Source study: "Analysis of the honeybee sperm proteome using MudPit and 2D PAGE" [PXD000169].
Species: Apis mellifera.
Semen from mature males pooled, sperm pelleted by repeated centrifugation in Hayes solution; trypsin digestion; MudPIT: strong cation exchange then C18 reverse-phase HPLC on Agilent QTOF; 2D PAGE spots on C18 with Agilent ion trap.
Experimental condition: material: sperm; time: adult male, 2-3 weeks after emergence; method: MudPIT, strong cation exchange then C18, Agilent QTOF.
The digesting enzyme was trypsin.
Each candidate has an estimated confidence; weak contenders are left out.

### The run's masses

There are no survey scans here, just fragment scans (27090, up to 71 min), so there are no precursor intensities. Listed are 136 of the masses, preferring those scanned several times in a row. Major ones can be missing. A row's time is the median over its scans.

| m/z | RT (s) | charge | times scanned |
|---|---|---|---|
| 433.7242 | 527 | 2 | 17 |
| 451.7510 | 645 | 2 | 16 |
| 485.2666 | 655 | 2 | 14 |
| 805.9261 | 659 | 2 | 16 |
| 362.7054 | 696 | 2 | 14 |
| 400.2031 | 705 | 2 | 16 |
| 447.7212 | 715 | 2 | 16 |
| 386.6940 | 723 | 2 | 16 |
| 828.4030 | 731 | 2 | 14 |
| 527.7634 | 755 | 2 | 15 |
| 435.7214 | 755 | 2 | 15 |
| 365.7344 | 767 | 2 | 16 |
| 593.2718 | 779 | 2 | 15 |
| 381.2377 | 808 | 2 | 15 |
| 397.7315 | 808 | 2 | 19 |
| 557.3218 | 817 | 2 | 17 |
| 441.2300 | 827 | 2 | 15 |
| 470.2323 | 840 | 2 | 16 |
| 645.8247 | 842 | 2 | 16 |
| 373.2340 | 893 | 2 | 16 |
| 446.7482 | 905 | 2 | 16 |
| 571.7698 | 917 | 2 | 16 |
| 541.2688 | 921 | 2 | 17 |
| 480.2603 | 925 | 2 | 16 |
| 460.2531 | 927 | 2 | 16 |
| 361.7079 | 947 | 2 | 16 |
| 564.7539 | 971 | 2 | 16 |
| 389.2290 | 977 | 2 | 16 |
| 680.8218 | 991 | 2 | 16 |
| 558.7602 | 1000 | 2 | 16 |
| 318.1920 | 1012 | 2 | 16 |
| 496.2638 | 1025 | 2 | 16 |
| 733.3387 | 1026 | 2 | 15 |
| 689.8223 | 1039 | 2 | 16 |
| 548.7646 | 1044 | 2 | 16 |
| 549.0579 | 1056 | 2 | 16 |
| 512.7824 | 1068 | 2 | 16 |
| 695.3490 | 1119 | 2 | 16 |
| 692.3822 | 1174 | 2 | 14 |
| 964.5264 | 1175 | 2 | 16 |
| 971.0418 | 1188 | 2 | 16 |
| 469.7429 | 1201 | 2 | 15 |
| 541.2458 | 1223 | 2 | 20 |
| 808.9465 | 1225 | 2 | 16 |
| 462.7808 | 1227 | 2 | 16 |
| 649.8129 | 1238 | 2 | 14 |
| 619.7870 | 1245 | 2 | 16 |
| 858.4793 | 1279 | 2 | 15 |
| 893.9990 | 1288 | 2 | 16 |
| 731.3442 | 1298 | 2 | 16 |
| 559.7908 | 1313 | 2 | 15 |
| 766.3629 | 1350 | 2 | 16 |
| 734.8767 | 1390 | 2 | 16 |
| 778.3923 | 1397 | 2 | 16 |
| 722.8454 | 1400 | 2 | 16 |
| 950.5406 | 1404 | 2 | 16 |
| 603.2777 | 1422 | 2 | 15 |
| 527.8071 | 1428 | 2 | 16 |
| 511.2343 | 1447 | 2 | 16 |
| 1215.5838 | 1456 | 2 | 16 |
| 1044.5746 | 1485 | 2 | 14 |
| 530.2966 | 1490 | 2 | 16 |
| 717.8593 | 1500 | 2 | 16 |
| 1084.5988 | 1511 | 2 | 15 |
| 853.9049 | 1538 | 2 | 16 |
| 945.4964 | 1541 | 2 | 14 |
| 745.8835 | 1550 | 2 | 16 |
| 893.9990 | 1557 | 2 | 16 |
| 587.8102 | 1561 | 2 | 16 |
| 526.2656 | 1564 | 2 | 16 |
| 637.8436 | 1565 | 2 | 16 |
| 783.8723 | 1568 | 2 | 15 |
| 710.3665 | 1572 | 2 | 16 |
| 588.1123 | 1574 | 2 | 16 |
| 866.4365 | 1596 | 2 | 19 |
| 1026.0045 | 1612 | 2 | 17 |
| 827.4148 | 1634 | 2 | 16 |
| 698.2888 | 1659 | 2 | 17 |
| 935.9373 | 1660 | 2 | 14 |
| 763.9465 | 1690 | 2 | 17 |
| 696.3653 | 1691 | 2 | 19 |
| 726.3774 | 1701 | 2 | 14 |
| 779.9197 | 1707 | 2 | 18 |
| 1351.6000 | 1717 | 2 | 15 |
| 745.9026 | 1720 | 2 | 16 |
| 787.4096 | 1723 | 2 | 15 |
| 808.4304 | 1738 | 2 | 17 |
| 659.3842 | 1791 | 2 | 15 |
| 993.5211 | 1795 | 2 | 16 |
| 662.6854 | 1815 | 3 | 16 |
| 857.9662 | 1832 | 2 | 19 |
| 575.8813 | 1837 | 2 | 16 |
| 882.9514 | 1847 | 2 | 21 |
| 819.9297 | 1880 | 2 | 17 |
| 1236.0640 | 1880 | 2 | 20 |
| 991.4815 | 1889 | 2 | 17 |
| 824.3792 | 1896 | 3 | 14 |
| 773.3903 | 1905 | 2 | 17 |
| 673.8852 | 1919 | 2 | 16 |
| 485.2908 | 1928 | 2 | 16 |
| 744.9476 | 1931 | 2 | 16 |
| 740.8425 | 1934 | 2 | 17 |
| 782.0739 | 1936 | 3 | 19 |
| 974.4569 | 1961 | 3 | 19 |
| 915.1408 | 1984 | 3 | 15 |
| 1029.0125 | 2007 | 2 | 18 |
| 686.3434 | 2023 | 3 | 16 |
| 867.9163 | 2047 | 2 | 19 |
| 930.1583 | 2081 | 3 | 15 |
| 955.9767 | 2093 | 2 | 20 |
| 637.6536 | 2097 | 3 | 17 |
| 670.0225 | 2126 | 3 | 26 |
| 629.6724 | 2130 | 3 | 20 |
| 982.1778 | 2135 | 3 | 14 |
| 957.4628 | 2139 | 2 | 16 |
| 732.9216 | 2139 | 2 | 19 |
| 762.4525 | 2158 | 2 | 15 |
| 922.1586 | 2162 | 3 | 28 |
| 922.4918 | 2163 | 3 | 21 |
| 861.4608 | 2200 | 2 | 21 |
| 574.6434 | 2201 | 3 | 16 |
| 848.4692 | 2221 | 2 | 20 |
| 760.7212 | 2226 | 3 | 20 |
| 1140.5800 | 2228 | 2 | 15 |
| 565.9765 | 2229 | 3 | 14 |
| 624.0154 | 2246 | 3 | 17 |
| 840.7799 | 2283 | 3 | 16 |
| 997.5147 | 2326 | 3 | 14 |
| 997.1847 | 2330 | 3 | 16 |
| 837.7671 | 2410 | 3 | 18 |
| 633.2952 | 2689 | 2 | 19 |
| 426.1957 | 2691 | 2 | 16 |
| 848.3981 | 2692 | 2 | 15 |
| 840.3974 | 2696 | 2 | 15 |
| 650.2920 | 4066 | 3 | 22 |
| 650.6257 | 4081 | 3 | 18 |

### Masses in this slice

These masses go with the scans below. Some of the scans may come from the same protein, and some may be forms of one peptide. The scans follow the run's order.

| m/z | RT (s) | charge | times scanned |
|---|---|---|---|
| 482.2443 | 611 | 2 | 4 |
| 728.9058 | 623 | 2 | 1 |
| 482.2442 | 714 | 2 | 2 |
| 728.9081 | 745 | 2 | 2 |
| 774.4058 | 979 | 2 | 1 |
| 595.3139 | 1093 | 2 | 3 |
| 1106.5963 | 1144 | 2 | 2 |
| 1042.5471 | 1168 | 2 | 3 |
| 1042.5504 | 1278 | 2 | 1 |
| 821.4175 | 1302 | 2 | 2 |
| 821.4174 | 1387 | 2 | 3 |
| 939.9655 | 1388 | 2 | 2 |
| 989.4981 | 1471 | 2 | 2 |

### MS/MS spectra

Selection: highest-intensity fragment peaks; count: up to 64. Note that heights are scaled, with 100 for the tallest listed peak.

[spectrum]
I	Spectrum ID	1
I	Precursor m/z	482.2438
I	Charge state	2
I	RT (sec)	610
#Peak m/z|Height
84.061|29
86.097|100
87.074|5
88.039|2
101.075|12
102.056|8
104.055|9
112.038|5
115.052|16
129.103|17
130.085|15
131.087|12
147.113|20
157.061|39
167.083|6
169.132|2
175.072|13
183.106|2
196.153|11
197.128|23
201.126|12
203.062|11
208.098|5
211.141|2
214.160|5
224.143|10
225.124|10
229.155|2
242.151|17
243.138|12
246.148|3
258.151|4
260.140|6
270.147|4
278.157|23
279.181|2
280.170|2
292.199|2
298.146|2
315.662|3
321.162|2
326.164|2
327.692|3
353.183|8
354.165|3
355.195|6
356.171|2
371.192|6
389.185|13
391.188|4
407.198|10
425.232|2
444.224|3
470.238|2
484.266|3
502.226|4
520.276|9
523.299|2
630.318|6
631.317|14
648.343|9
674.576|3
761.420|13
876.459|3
Ions assigned:
- y1, 147.113
- y2, 278.157
- y3, 407.198
- y4, 520.276
- y5, 648.343
- y6, 761.420
- y7, 876.459
- b2, 203.062
- b4, 444.224
- y1-H2O, 129.103
- y1-NH3, 130.085
- y2-H2O, 260.140
- y3-H2O, 389.185
- y5-H2O, 630.318
- y5-NH3, 631.317
- y5-H2O^2+, 315.662
- b3-H2O, 298.146
- a2, 175.072
- int IQ-CO, 214.160
- int LE-H2O, 225.124
- int IQ, 242.151
- int LE, 243.138
- int QLE-H2O, 353.183
- int QLE, 371.192
- imm(L/I), 86.097
- imm(D), 88.039
- imm(E), 102.056
- imm(M), 104.055
Sequences that fit: {"SDIQLEMK": "very strong, 99%"}

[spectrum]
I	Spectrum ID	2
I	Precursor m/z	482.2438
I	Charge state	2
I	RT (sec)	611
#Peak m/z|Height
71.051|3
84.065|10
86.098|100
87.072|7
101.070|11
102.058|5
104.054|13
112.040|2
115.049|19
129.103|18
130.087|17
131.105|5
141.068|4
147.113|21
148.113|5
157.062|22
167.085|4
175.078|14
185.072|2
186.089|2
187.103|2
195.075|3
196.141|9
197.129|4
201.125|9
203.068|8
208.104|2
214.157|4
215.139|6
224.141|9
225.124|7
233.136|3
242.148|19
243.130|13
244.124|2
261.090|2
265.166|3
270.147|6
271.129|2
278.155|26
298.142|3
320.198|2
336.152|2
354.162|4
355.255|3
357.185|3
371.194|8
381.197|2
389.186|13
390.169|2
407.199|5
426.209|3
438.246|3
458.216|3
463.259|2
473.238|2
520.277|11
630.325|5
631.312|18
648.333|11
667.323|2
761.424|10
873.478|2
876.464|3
Same precursor as scan 1 and at about the same time. The peaks in common include scan 1's b2, y1, y2, y3, y4, y5, y6 and y7.
Ions assigned:
- y1, 147.113
- y2, 278.155
- y3, 407.199
- y4, 520.277
- y5, 648.333
- y6, 761.424
- y7, 876.464
- b2, 203.068
- y1-H2O, 129.103
- y1-NH3, 130.087
- y3-H2O, 389.186
- y3-NH3, 390.169
- y5-H2O, 630.325
- y5-NH3, 631.312
- b3-H2O, 298.142
- b4-H2O, 426.209
- precursor-H2O^2+, 473.238
- int IQ-CO, 214.157
- int IQ, 242.148
- int EM, 261.090
- int QLE, 371.194
- imm(L/I), 86.098
- imm(Q), 101.070
- imm(E), 102.058
- imm(M), 104.054
Sequences that fit: {"SDIQLEMK": "very strong, 99%"}

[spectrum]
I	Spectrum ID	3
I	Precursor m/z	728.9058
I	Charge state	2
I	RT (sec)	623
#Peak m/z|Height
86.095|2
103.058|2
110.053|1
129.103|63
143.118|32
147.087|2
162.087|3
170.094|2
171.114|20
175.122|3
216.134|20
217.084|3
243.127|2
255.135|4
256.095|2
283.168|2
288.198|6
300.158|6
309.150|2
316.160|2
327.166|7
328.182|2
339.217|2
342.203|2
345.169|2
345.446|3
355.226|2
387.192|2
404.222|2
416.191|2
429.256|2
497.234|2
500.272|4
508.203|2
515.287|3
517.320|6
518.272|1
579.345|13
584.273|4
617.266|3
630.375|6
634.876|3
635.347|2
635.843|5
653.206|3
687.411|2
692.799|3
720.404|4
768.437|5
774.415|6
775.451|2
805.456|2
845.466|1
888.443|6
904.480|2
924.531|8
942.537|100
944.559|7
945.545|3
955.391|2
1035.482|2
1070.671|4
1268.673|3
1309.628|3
Ions assigned:
- y1, 175.122
- y4, 404.222
- y5, 517.320
- y6, 630.375
- y7, 687.411
- y9, 845.466
- y10, 942.537
- y11, 1070.671
- y12^2+, 579.345
- b2, 171.114
- b3, 300.158
- b4, 387.192
- b5, 515.287
- b7^2+, 342.203
- y3-NH3, 316.160
- y5-NH3, 500.272
- y10-H2O, 924.531
- y13-H2O, 1268.673
- y13-H2O^2+, 634.876
- y13-NH3^2+, 635.347
- a2, 143.118
- precursor-NH3^2+, 720.404
- int SK, 216.134
- int ES, 217.084
- imm(L/I), 86.095
Sequences that fit: {"GIESKPASGLLAASR": "very strong, 99%"}

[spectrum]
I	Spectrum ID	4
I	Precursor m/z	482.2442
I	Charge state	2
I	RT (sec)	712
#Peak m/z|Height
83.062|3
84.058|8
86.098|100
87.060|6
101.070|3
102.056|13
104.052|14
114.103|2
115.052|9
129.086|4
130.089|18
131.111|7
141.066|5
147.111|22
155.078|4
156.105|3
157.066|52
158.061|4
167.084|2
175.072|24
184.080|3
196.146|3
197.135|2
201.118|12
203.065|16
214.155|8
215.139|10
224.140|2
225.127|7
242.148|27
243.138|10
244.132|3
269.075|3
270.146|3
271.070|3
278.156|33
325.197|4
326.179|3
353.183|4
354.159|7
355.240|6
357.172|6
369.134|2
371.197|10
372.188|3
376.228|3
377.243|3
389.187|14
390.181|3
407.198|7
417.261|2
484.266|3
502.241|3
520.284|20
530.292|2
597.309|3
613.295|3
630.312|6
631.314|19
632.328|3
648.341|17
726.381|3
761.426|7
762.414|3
Same precursor as scan 1, but 2 min later. Recurring here: scan 1's b2, y1, y2, y3, y4, y5 and y6.
Ions assigned:
- y1, 147.111
- y2, 278.156
- y3, 407.198
- y4, 520.284
- y5, 648.341
- y6, 761.426
- b2, 203.065
- y1-NH3, 130.089
- y3-H2O, 389.187
- y5-NH3, 631.314
- a2, 175.072
- int IQ-CO, 214.155
- int LE-CO, 215.139
- int LE-H2O, 225.127
- int IQ, 242.148
- int LE, 243.138
- int QLE-H2O, 353.183
- int IQL, 355.240
- int QLE, 371.197
- int QLEM, 502.241
- imm(L/I), 86.098
- imm(Q), 101.070
- imm(E), 102.056
- imm(M), 104.052
- y5-NH3 iso1, 632.328
Sequences that fit: {"SDIQLEMK": "strong, 95%"}

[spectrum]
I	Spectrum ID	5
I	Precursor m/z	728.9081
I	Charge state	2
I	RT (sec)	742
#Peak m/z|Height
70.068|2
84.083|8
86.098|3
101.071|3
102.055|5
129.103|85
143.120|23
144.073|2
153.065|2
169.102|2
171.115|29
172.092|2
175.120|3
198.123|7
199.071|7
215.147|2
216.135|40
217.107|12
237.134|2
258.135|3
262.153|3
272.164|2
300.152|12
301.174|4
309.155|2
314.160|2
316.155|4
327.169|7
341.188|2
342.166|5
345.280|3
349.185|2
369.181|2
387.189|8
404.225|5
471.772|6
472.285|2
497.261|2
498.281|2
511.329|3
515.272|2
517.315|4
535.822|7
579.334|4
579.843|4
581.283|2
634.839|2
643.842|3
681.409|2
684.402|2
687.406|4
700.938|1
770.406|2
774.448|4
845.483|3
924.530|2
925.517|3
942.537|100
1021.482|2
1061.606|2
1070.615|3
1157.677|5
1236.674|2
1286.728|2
Same precursor as scan 3, but 2 min later. Shared peaks include scan 3's b4, y1, y4, y5, y7, y9, y10 and y12^2+.
Ions assigned:
- y1, 175.120
- y2, 262.153
- y4, 404.225
- y5, 517.315
- y7, 687.406
- y8, 774.448
- y9, 845.483
- y10, 942.537
- y10^2+, 471.772
- y11, 1070.615
- y11^2+, 535.822
- y12, 1157.677
- y12^2+, 579.334
- y13, 1286.728
- y13^2+, 643.842
- b2, 171.115
- b3, 300.152
- b4, 387.189
- b5, 515.272
- b8, 770.406
- y3-NH3, 316.155
- y10-H2O, 924.530
- y10-NH3, 925.517
- y13-H2O^2+, 634.839
- b4-H2O, 369.181
- b5-H2O, 497.261
- a2, 143.120
- a3, 272.164
- int SK-H2O, 198.123
- int SK, 216.135
- imm(P), 70.068
- imm(K-NH3), 84.083
- imm(L/I), 86.098
- imm(E), 102.055
- y12^2+ iso1, 579.843
Sequences that fit: {"GIESKPASGLLAASR": "very strong, 99%"}

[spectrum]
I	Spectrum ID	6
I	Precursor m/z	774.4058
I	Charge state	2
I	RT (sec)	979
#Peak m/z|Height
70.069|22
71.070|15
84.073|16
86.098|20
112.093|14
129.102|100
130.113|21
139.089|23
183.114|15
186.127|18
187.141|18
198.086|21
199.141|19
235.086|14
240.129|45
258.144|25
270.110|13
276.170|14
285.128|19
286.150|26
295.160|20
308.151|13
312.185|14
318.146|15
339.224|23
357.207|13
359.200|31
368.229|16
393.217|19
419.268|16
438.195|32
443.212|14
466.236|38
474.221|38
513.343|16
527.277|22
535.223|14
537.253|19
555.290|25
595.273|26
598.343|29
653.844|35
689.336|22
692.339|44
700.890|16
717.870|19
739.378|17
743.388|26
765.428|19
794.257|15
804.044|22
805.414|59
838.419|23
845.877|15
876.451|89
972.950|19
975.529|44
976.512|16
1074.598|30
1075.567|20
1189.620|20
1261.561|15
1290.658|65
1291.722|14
Ions assigned:
- y4, 466.236
- y5, 595.273
- y6, 692.339
- y7, 805.414
- y8, 876.451
- y9, 975.529
- y10, 1074.598
- y11, 1189.620
- y12, 1290.658
- b2, 258.144
- b3, 359.200
- b4, 474.221
- b7, 743.388
- y13-H2O^2+, 700.890
- b2-H2O, 240.129
- b5-H2O, 555.290
- int VV, 199.141
- imm(L/I), 86.098
Sequences that fit: {"EKTDVVAIPEFGSR": "very strong, 99%"}

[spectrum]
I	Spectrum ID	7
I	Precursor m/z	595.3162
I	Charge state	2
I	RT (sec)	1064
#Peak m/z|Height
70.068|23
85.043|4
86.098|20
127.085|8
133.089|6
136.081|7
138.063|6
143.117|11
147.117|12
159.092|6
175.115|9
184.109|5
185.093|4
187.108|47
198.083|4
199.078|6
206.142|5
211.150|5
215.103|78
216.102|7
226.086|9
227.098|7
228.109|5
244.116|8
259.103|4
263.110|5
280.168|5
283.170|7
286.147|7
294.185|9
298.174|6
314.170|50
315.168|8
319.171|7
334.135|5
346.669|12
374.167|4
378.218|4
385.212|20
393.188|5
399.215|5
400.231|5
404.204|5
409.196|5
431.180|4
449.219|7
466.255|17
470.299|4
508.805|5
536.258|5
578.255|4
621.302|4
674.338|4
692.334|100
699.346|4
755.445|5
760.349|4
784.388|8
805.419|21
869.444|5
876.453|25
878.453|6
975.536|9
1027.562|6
Relative to scan 6, this peptide measures about 358.18 Da lighter. Recurring here: scan 6's y6, y7, y8 and y9. Moved by the same mass: scan 6's b7 to 385.212 (b4 here).
Ions assigned:
- y1, 175.115
- y3, 319.171
- y6, 692.334
- y6^2+, 346.669
- y7, 805.419
- y8, 876.453
- y9, 975.536
- b2, 215.103
- b3, 314.170
- b4, 385.212
- y4-NH3, 449.219
- y5-NH3, 578.255
- y6-H2O, 674.338
- a2, 187.108
- int PE, 227.098
- int EFG, 334.135
- int PEF, 374.167
- imm(P), 70.068
- imm(L/I), 86.098
- b3 iso1, 315.168
Sequences that fit: {"DVVAIPEFGSR": "very strong, 99%"}

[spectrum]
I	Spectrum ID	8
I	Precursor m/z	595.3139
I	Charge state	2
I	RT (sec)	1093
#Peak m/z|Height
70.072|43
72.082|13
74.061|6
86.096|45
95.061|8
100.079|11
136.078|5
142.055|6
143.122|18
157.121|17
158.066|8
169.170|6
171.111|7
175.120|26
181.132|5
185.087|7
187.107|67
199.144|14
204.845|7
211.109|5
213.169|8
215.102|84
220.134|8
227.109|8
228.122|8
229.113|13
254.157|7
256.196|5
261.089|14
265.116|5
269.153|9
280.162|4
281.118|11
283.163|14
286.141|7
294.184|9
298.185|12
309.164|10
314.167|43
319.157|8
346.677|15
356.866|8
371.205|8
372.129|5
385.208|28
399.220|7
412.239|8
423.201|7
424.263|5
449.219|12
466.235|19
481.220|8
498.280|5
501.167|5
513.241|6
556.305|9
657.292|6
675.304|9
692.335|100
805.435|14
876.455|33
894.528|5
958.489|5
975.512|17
The same precursor as scan 7 and at about the same time. Recurring here: scan 7's b2, b3, b4, y1, y6, y6^2+, y7 and y8.
Ions assigned:
- y1, 175.120
- y4, 466.235
- y6, 692.335
- y6^2+, 346.677
- y7, 805.435
- y8, 876.455
- y9, 975.512
- b2, 215.102
- b3, 314.167
- b4, 385.208
- b5, 498.280
- y4-NH3, 449.219
- y6-NH3, 675.304
- y9-NH3, 958.489
- a2, 187.107
- int VA, 171.111
- int VV, 199.144
- imm(V), 72.082
- imm(L/I), 86.096
Sequences that fit: {"DVVAIPEFGSR": "very strong, 99%"}

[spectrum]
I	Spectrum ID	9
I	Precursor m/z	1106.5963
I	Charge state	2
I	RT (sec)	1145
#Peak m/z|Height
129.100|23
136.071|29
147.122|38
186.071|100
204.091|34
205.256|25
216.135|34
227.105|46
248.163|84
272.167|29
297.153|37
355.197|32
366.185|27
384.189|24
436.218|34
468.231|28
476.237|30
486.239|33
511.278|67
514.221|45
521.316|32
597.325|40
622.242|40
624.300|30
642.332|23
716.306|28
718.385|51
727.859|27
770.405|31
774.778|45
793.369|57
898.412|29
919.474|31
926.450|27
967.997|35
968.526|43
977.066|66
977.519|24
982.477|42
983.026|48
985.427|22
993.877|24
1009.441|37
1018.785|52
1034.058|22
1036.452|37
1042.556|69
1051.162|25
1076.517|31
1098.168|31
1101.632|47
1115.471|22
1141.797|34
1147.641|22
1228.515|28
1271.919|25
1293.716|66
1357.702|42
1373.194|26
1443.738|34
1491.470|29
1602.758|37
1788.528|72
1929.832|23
Ions assigned:
- y2, 248.163
- y6, 718.385
- y9, 919.474
- y19^2+, 977.066
- y20^2+, 1042.556
- b4, 486.239
- b6, 642.332
- b7, 770.405
- b9, 982.477
- b12, 1293.716
- b18^2+, 926.450
- b19^2+, 983.026
- y1-H2O, 129.100
- y19-H2O^2+, 967.997
- y19-NH3^2+, 968.526
- y20-NH3^2+, 1034.058
- b4-H2O, 468.231
- b6-H2O, 624.300
Sequences that fit: {"KMPEGVKPDVLVGSGELDLTK": "very strong, 99%"}

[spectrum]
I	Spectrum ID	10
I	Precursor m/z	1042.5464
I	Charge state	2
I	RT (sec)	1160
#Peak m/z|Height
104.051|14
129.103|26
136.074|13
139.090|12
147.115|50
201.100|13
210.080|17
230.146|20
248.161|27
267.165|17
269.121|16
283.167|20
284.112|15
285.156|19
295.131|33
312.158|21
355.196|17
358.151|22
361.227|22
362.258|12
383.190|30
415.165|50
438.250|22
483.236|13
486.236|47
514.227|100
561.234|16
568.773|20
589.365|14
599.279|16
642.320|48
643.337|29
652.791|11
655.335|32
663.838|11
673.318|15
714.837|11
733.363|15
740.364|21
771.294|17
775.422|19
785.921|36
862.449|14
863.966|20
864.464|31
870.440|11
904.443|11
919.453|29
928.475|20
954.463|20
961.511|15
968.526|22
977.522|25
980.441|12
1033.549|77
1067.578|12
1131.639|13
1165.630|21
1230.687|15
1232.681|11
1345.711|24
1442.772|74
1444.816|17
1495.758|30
Compared with scan 9, this peptide measures about 128.10 Da lighter. Recurring here: that scan's y2 and y9. Shifted by that mass: scan 9's b6 to 514.227 (b5 here), b7 to 642.320 (b6 here), b12 to 1165.630 (b11 here).
Ions assigned:
- y1, 147.115
- y2, 248.161
- y5, 589.365
- y7, 775.422
- y8, 862.449
- y9, 919.453
- y11, 1131.639
- y12, 1230.687
- y13, 1345.711
- y14, 1442.772
- y15^2+, 785.921
- y17^2+, 863.966
- y18^2+, 928.475
- b3, 358.151
- b4, 415.165
- b5, 514.227
- b6, 642.320
- b11, 1165.630
- b13^2+, 655.335
- b15, 1495.758
- y1-H2O, 129.103
- y2-H2O, 230.146
- y19-NH3^2+, 968.526
- a2, 201.100
- a5, 486.236
- precursor-H2O^2+, 1033.549
- int PDV, 312.158
- int PEGV, 383.190
- imm(M), 104.051
- y17^2+ iso1, 864.464
Sequences that fit: {"MPEGVKPDVLVGSGELDLTK": "very strong, 99%"}

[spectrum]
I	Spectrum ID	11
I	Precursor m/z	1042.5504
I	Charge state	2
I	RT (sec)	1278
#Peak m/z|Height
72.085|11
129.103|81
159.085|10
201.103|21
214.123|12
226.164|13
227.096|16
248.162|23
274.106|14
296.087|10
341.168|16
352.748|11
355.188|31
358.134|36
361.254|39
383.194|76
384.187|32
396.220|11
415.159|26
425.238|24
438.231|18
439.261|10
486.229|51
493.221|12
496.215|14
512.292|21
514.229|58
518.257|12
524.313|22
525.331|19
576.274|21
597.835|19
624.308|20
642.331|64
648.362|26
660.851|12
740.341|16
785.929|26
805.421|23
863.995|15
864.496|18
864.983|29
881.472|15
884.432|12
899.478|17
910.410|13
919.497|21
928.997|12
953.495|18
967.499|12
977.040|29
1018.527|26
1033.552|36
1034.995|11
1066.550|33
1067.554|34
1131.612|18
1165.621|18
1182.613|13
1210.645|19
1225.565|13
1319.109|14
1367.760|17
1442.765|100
The same precursor as scan 10, but 2 min later. Shared peaks include scan 10's b4, b5, b6, b11, y2, y14 and y15^2+.
Ions assigned:
- y2, 248.162
- y3, 361.254
- y9, 919.497
- y10, 1018.527
- y11, 1131.612
- y14, 1442.765
- y15^2+, 785.929
- y17^2+, 863.995
- y19^2+, 977.040
- b3, 358.134
- b4, 415.159
- b5, 514.229
- b6, 642.331
- b9, 953.495
- b10, 1066.550
- b11, 1165.621
- y1-H2O, 129.103
- b5-H2O, 496.215
- b6-H2O, 624.308
- a2, 201.103
- a5, 486.229
- precursor-H2O^2+, 1033.552
- int SGE, 274.106
- int PEGV, 383.194
- int PDVL, 425.238
- int PDVLV, 524.313
- y17^2+ iso1, 864.496
- y17^2+ iso2, 864.983
- b10 iso1, 1067.554
Sequences that fit: {"MPEGVKPDVLVGSGELDLTK": "very strong, 99%"}

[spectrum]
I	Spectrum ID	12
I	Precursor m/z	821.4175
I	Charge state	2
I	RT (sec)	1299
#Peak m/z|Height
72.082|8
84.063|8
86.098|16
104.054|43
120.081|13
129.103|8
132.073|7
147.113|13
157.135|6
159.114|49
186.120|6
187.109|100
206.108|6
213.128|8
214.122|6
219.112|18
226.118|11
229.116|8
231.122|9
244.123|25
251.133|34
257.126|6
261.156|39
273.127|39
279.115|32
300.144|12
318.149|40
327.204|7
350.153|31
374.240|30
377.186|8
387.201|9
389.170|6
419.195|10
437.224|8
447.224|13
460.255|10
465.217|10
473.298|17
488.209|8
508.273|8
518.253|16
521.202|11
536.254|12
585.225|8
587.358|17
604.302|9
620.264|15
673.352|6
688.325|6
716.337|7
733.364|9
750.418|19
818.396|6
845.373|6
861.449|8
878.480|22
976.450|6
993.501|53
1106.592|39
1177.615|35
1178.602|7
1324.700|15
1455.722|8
Ions assigned:
- y1, 147.113
- y2, 261.156
- y3, 374.240
- y4, 473.298
- y5, 587.358
- y6, 750.418
- y7, 878.480
- y8, 993.501
- y9, 1106.592
- y10, 1177.615
- y11, 1324.700
- y12, 1455.722
- b2, 187.109
- b3, 318.149
- b4, 465.217
- b5, 536.254
- y1-H2O, 129.103
- y2-NH3, 244.123
- y7-NH3, 861.449
- b3-H2O, 300.144
- b5-H2O, 518.253
- a2, 159.114
- a4, 437.224
- int NV-CO, 186.120
- int NV, 214.122
- int FA, 219.112
- int ID, 229.116
- int MF, 279.115
- int NVI, 327.204
- int MFA, 350.153
- int YNV, 377.186
- int FAID, 447.224
- int DQYN, 521.202
- imm(V), 72.082
- imm(L/I), 86.098
- imm(M), 104.054
- imm(F), 120.081
- y10 iso1, 1178.602
Sequences that fit: {"SVMFAIDQYNVINK": "very strong, 99%"}

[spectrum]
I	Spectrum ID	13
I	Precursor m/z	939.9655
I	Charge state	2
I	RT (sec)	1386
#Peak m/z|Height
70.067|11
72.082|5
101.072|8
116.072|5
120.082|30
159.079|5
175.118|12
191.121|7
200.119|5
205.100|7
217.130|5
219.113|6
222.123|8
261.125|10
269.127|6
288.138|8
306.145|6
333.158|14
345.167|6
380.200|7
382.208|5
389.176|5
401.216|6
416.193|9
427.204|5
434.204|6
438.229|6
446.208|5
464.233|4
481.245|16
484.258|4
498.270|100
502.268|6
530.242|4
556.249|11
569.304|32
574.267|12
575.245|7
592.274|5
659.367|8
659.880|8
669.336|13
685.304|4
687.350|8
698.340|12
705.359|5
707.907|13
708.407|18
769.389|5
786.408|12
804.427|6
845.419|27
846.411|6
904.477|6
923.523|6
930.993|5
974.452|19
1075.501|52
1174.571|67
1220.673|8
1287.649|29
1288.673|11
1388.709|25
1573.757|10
Ions assigned:
- y1, 175.118
- y3, 401.216
- y4, 498.270
- y5, 569.304
- y6, 698.340
- y7, 845.419
- y8, 974.452
- y9, 1075.501
- y10, 1174.571
- y11, 1287.649
- y12, 1388.709
- y14, 1573.757
- b2, 159.079
- b3, 306.145
- b6, 592.274
- b7, 705.359
- b8, 804.427
- y4-NH3, 481.245
- b3-H2O, 288.138
- b6-H2O, 574.267
- b6-NH3, 575.245
- b7-H2O, 687.350
- b8-H2O, 786.408
- int AF-CO, 191.121
- int FG, 205.100
- int AF, 219.113
- int FGQ, 333.158
- int FGQT, 434.204
- imm(P), 70.067
- imm(V), 72.082
- imm(Q), 101.072
- imm(F), 120.082
- y7 iso1, 846.411
- y11 iso1, 1288.673
Sequences that fit: {"SAFGQTIVTEFEAPPER": "very strong, 99%"}

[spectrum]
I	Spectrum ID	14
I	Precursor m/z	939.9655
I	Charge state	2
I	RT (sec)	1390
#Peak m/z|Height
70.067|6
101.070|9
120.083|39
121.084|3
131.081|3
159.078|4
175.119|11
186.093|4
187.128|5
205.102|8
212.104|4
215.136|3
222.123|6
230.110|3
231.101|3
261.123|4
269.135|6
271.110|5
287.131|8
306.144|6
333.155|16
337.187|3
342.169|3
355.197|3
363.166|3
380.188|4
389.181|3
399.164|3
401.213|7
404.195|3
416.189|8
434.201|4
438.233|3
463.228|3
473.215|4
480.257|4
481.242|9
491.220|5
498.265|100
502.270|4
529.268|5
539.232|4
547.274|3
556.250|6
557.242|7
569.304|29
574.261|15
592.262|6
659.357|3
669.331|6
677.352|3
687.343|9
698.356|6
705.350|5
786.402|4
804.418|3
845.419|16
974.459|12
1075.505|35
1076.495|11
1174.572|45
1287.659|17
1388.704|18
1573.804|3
The same precursor as scan 13 and at about the same time. Shared peaks include that scan's y5, y6, y7, y8, y9, y10, y11 and y12.
Ions assigned:
- y1, 175.119
- y3, 401.213
- y4, 498.265
- y5, 569.304
- y6, 698.356
- y7, 845.419
- y8, 974.459
- y9, 1075.505
- y10, 1174.572
- y11, 1287.659
- y12, 1388.704
- y14, 1573.804
- b2, 159.078
- b3, 306.144
- b4, 363.166
- b5, 491.220
- b6, 592.262
- b7, 705.350
- b8, 804.418
- y2-NH3, 287.131
- y4-H2O, 480.257
- y4-NH3, 481.242
- b5-H2O, 473.215
- b6-H2O, 574.261
- b7-H2O, 687.343
- b8-H2O, 786.402
- a2, 131.081
- a5, 463.228
- a7, 677.352
- int QT-H2O, 212.104
- int TI, 215.136
- int QT, 230.110
- int TE, 231.101
- int FGQ, 333.155
- int AFGQ, 404.195
- int FGQT, 434.201
- imm(P), 70.067
- imm(Q), 101.070
- imm(F), 120.083
- y9 iso1, 1076.495
Sequences that fit: {"SAFGQTIVTEFEAPPER": "very strong, 99%"}

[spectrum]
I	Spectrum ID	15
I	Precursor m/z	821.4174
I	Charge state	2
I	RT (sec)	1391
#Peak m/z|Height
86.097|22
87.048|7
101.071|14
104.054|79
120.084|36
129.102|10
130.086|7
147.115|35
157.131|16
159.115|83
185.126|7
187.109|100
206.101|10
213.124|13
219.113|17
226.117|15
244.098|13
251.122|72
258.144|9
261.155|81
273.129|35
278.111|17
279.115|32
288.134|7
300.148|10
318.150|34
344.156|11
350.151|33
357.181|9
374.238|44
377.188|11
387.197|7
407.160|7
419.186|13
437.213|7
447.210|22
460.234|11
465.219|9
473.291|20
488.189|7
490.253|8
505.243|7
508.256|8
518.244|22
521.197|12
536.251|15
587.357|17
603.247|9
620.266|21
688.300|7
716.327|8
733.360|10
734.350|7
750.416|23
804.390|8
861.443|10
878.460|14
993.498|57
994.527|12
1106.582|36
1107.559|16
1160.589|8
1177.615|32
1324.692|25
Same precursor as scan 12, but 2 min later. The peaks in common include scan 12's y3, y5, y6, y7, y8, y9, y10 and y11.
Ions assigned:
- y1, 147.115
- y2, 261.155
- y3, 374.238
- y5, 587.357
- y6, 750.416
- y7, 878.460
- y8, 993.498
- y9, 1106.582
- y10, 1177.615
- y11, 1324.692
- b2, 187.109
- b3, 318.150
- b4, 465.219
- b5, 536.251
- y1-H2O, 129.102
- y1-NH3, 130.086
- y7-NH3, 861.443
- y10-NH3, 1160.589
- b4-H2O, 447.210
- b5-H2O, 518.244
- a2, 159.115
- a5, 508.256
- int AI-CO, 157.131
- int AI, 185.126
- int FA, 219.113
- int MF-CO, 251.122
- int YN, 278.111
- int MF, 279.115
- int MFA, 350.151
- int IDQ, 357.181
- int DQY, 407.160
- int QYNV, 505.243
- int DQYN, 521.197
- imm(L/I), 86.097
- imm(Q), 101.071
- imm(M), 104.054
- imm(F), 120.084
Sequences that fit: {"SVMFAIDQYNVINK": "very strong, 99%"}

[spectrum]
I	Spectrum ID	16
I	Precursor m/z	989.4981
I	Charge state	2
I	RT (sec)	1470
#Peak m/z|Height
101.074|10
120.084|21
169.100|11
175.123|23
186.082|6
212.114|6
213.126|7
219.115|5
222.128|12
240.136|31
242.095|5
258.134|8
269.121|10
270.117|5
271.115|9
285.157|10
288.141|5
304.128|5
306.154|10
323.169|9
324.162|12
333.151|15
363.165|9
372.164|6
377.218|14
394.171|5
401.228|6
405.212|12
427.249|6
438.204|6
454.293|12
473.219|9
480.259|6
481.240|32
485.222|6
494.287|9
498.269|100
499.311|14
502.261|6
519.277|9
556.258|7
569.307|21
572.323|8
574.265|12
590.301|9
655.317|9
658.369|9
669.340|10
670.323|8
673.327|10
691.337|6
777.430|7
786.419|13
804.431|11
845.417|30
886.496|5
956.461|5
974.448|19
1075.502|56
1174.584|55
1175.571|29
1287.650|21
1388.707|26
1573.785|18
Against scan 13, the neutral mass is about 99.07 Da heavier. Shared peaks include that scan's y5, y7, y8, y9, y10, y11, y12 and y14. Moved by the same mass: scan 13's b3 to 405.212 (b4 here), b6 to 691.337 (b7 here), b7 to 804.431 (b8 here).
Ions assigned:
- y1, 175.123
- y3, 401.228
- y4, 498.269
- y5, 569.307
- y7, 845.417
- y8, 974.448
- y9, 1075.502
- y10, 1174.584
- y11, 1287.650
- y12, 1388.707
- y14, 1573.785
- b4, 405.212
- b6, 590.301
- b7, 691.337
- b8, 804.431
- y4-H2O, 480.259
- y4-NH3, 481.240
- y8-H2O, 956.461
- b2-H2O, 169.100
- b3-H2O, 240.136
- b7-H2O, 673.327
- b8-H2O, 786.419
- b9-NH3, 886.496
- a4, 377.218
- int AF, 219.115
- int FGQ, 333.151
- int SAFG, 363.165
- imm(Q), 101.074
- imm(F), 120.084
- y10 iso1, 1175.571
Sequences that fit: {"VSAFGQTIVTEFEAPPER": "very strong, 99%"}

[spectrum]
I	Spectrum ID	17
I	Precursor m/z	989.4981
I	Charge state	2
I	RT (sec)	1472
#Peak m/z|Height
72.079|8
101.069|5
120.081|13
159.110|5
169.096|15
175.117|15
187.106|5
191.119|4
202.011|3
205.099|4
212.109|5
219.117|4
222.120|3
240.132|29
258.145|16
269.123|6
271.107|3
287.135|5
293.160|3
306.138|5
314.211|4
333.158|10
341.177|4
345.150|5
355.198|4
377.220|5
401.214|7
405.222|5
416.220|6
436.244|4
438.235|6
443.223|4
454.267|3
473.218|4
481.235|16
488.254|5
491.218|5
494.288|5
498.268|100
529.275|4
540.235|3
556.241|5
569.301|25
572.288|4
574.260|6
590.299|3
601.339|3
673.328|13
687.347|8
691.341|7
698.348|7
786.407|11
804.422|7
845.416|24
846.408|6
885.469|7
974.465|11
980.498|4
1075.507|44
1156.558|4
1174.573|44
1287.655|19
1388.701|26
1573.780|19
Same precursor as scan 16 and at about the same time. Shared peaks include scan 16's y5, y7, y8, y9, y10, y11, y12 and y14.
Ions assigned:
- y1, 175.117
- y3, 401.214
- y4, 498.268
- y5, 569.301
- y6, 698.348
- y7, 845.416
- y8, 974.465
- y9, 1075.507
- y10, 1174.573
- y11, 1287.655
- y12, 1388.701
- y14, 1573.780
- b2, 187.106
- b3, 258.145
- b6, 590.299
- b7, 691.341
- b8, 804.422
- y2-NH3, 287.135
- y4-NH3, 481.235
- y10-H2O, 1156.558
- b2-H2O, 169.096
- b3-H2O, 240.132
- b6-H2O, 572.288
- b7-H2O, 673.328
- b8-H2O, 786.407
- b9-H2O, 885.469
- a2, 159.110
- precursor-H2O^2+, 980.498
- int AF-CO, 191.119
- int FG, 205.099
- int AF, 219.117
- int TIV, 314.211
- int FGQ, 333.158
- imm(V), 72.079
- imm(Q), 101.069
- imm(F), 120.081
- y7 iso1, 846.408
Sequences that fit: {"VSAFGQTIVTEFEAPPER": "very strong, 99%"}

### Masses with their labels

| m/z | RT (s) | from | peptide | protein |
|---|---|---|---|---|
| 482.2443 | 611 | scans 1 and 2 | SDIQLEMK | Uncharacterized protein LOC102655422 (A0A7M7SS01) |
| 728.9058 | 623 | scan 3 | GIESKPASGLLAASR | Uncharacterized protein LOC102655422 (A0A7M7SS01) |
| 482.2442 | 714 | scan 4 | SDIQLEMK | Uncharacterized protein LOC102655422 (A0A7M7SS01) |
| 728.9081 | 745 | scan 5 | GIESKPASGLLAASR | Uncharacterized protein LOC102655422 (A0A7M7SS01) |
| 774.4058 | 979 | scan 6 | EKTDVVAIPEFGSR | Uncharacterized protein LOC102655422 (A0A7M7SS01) |
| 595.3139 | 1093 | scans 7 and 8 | DVVAIPEFGSR | Uncharacterized protein LOC102655422 (A0A7M7SS01) |
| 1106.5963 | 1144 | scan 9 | KMPEGVKPDVLVGSGELDLTK | Uncharacterized protein LOC102655422 (A0A7M7SS01) |
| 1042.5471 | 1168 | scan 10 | MPEGVKPDVLVGSGELDLTK | Uncharacterized protein LOC102655422 (A0A7M7SS01) |
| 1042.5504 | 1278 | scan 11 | MPEGVKPDVLVGSGELDLTK | Uncharacterized protein LOC102655422 (A0A7M7SS01) |
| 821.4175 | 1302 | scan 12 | SVMFAIDQYNVINK | Uncharacterized protein LOC102655422 (A0A7M7SS01) |
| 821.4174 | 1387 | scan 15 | SVMFAIDQYNVINK | Uncharacterized protein LOC102655422 (A0A7M7SS01) |
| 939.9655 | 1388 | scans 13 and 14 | SAFGQTIVTEFEAPPER | Uncharacterized protein LOC102655422 (A0A7M7SS01) |
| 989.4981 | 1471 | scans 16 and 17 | VSAFGQTIVTEFEAPPER | Uncharacterized protein LOC102655422 (A0A7M7SS01) |

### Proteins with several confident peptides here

- Scans 1, 2, 3, 4, 5, 6, 7, 8, 9, 10, 11, 12, 13, 14, 15, 16 and 17: 9 peptides of Uncharacterized protein LOC102655422 (LOC102655422, A0A7M7SS01). These scans cover residues 18-31, 111-124, 137-157, 202-219, 294-308 and 392-399 of its 439 residues.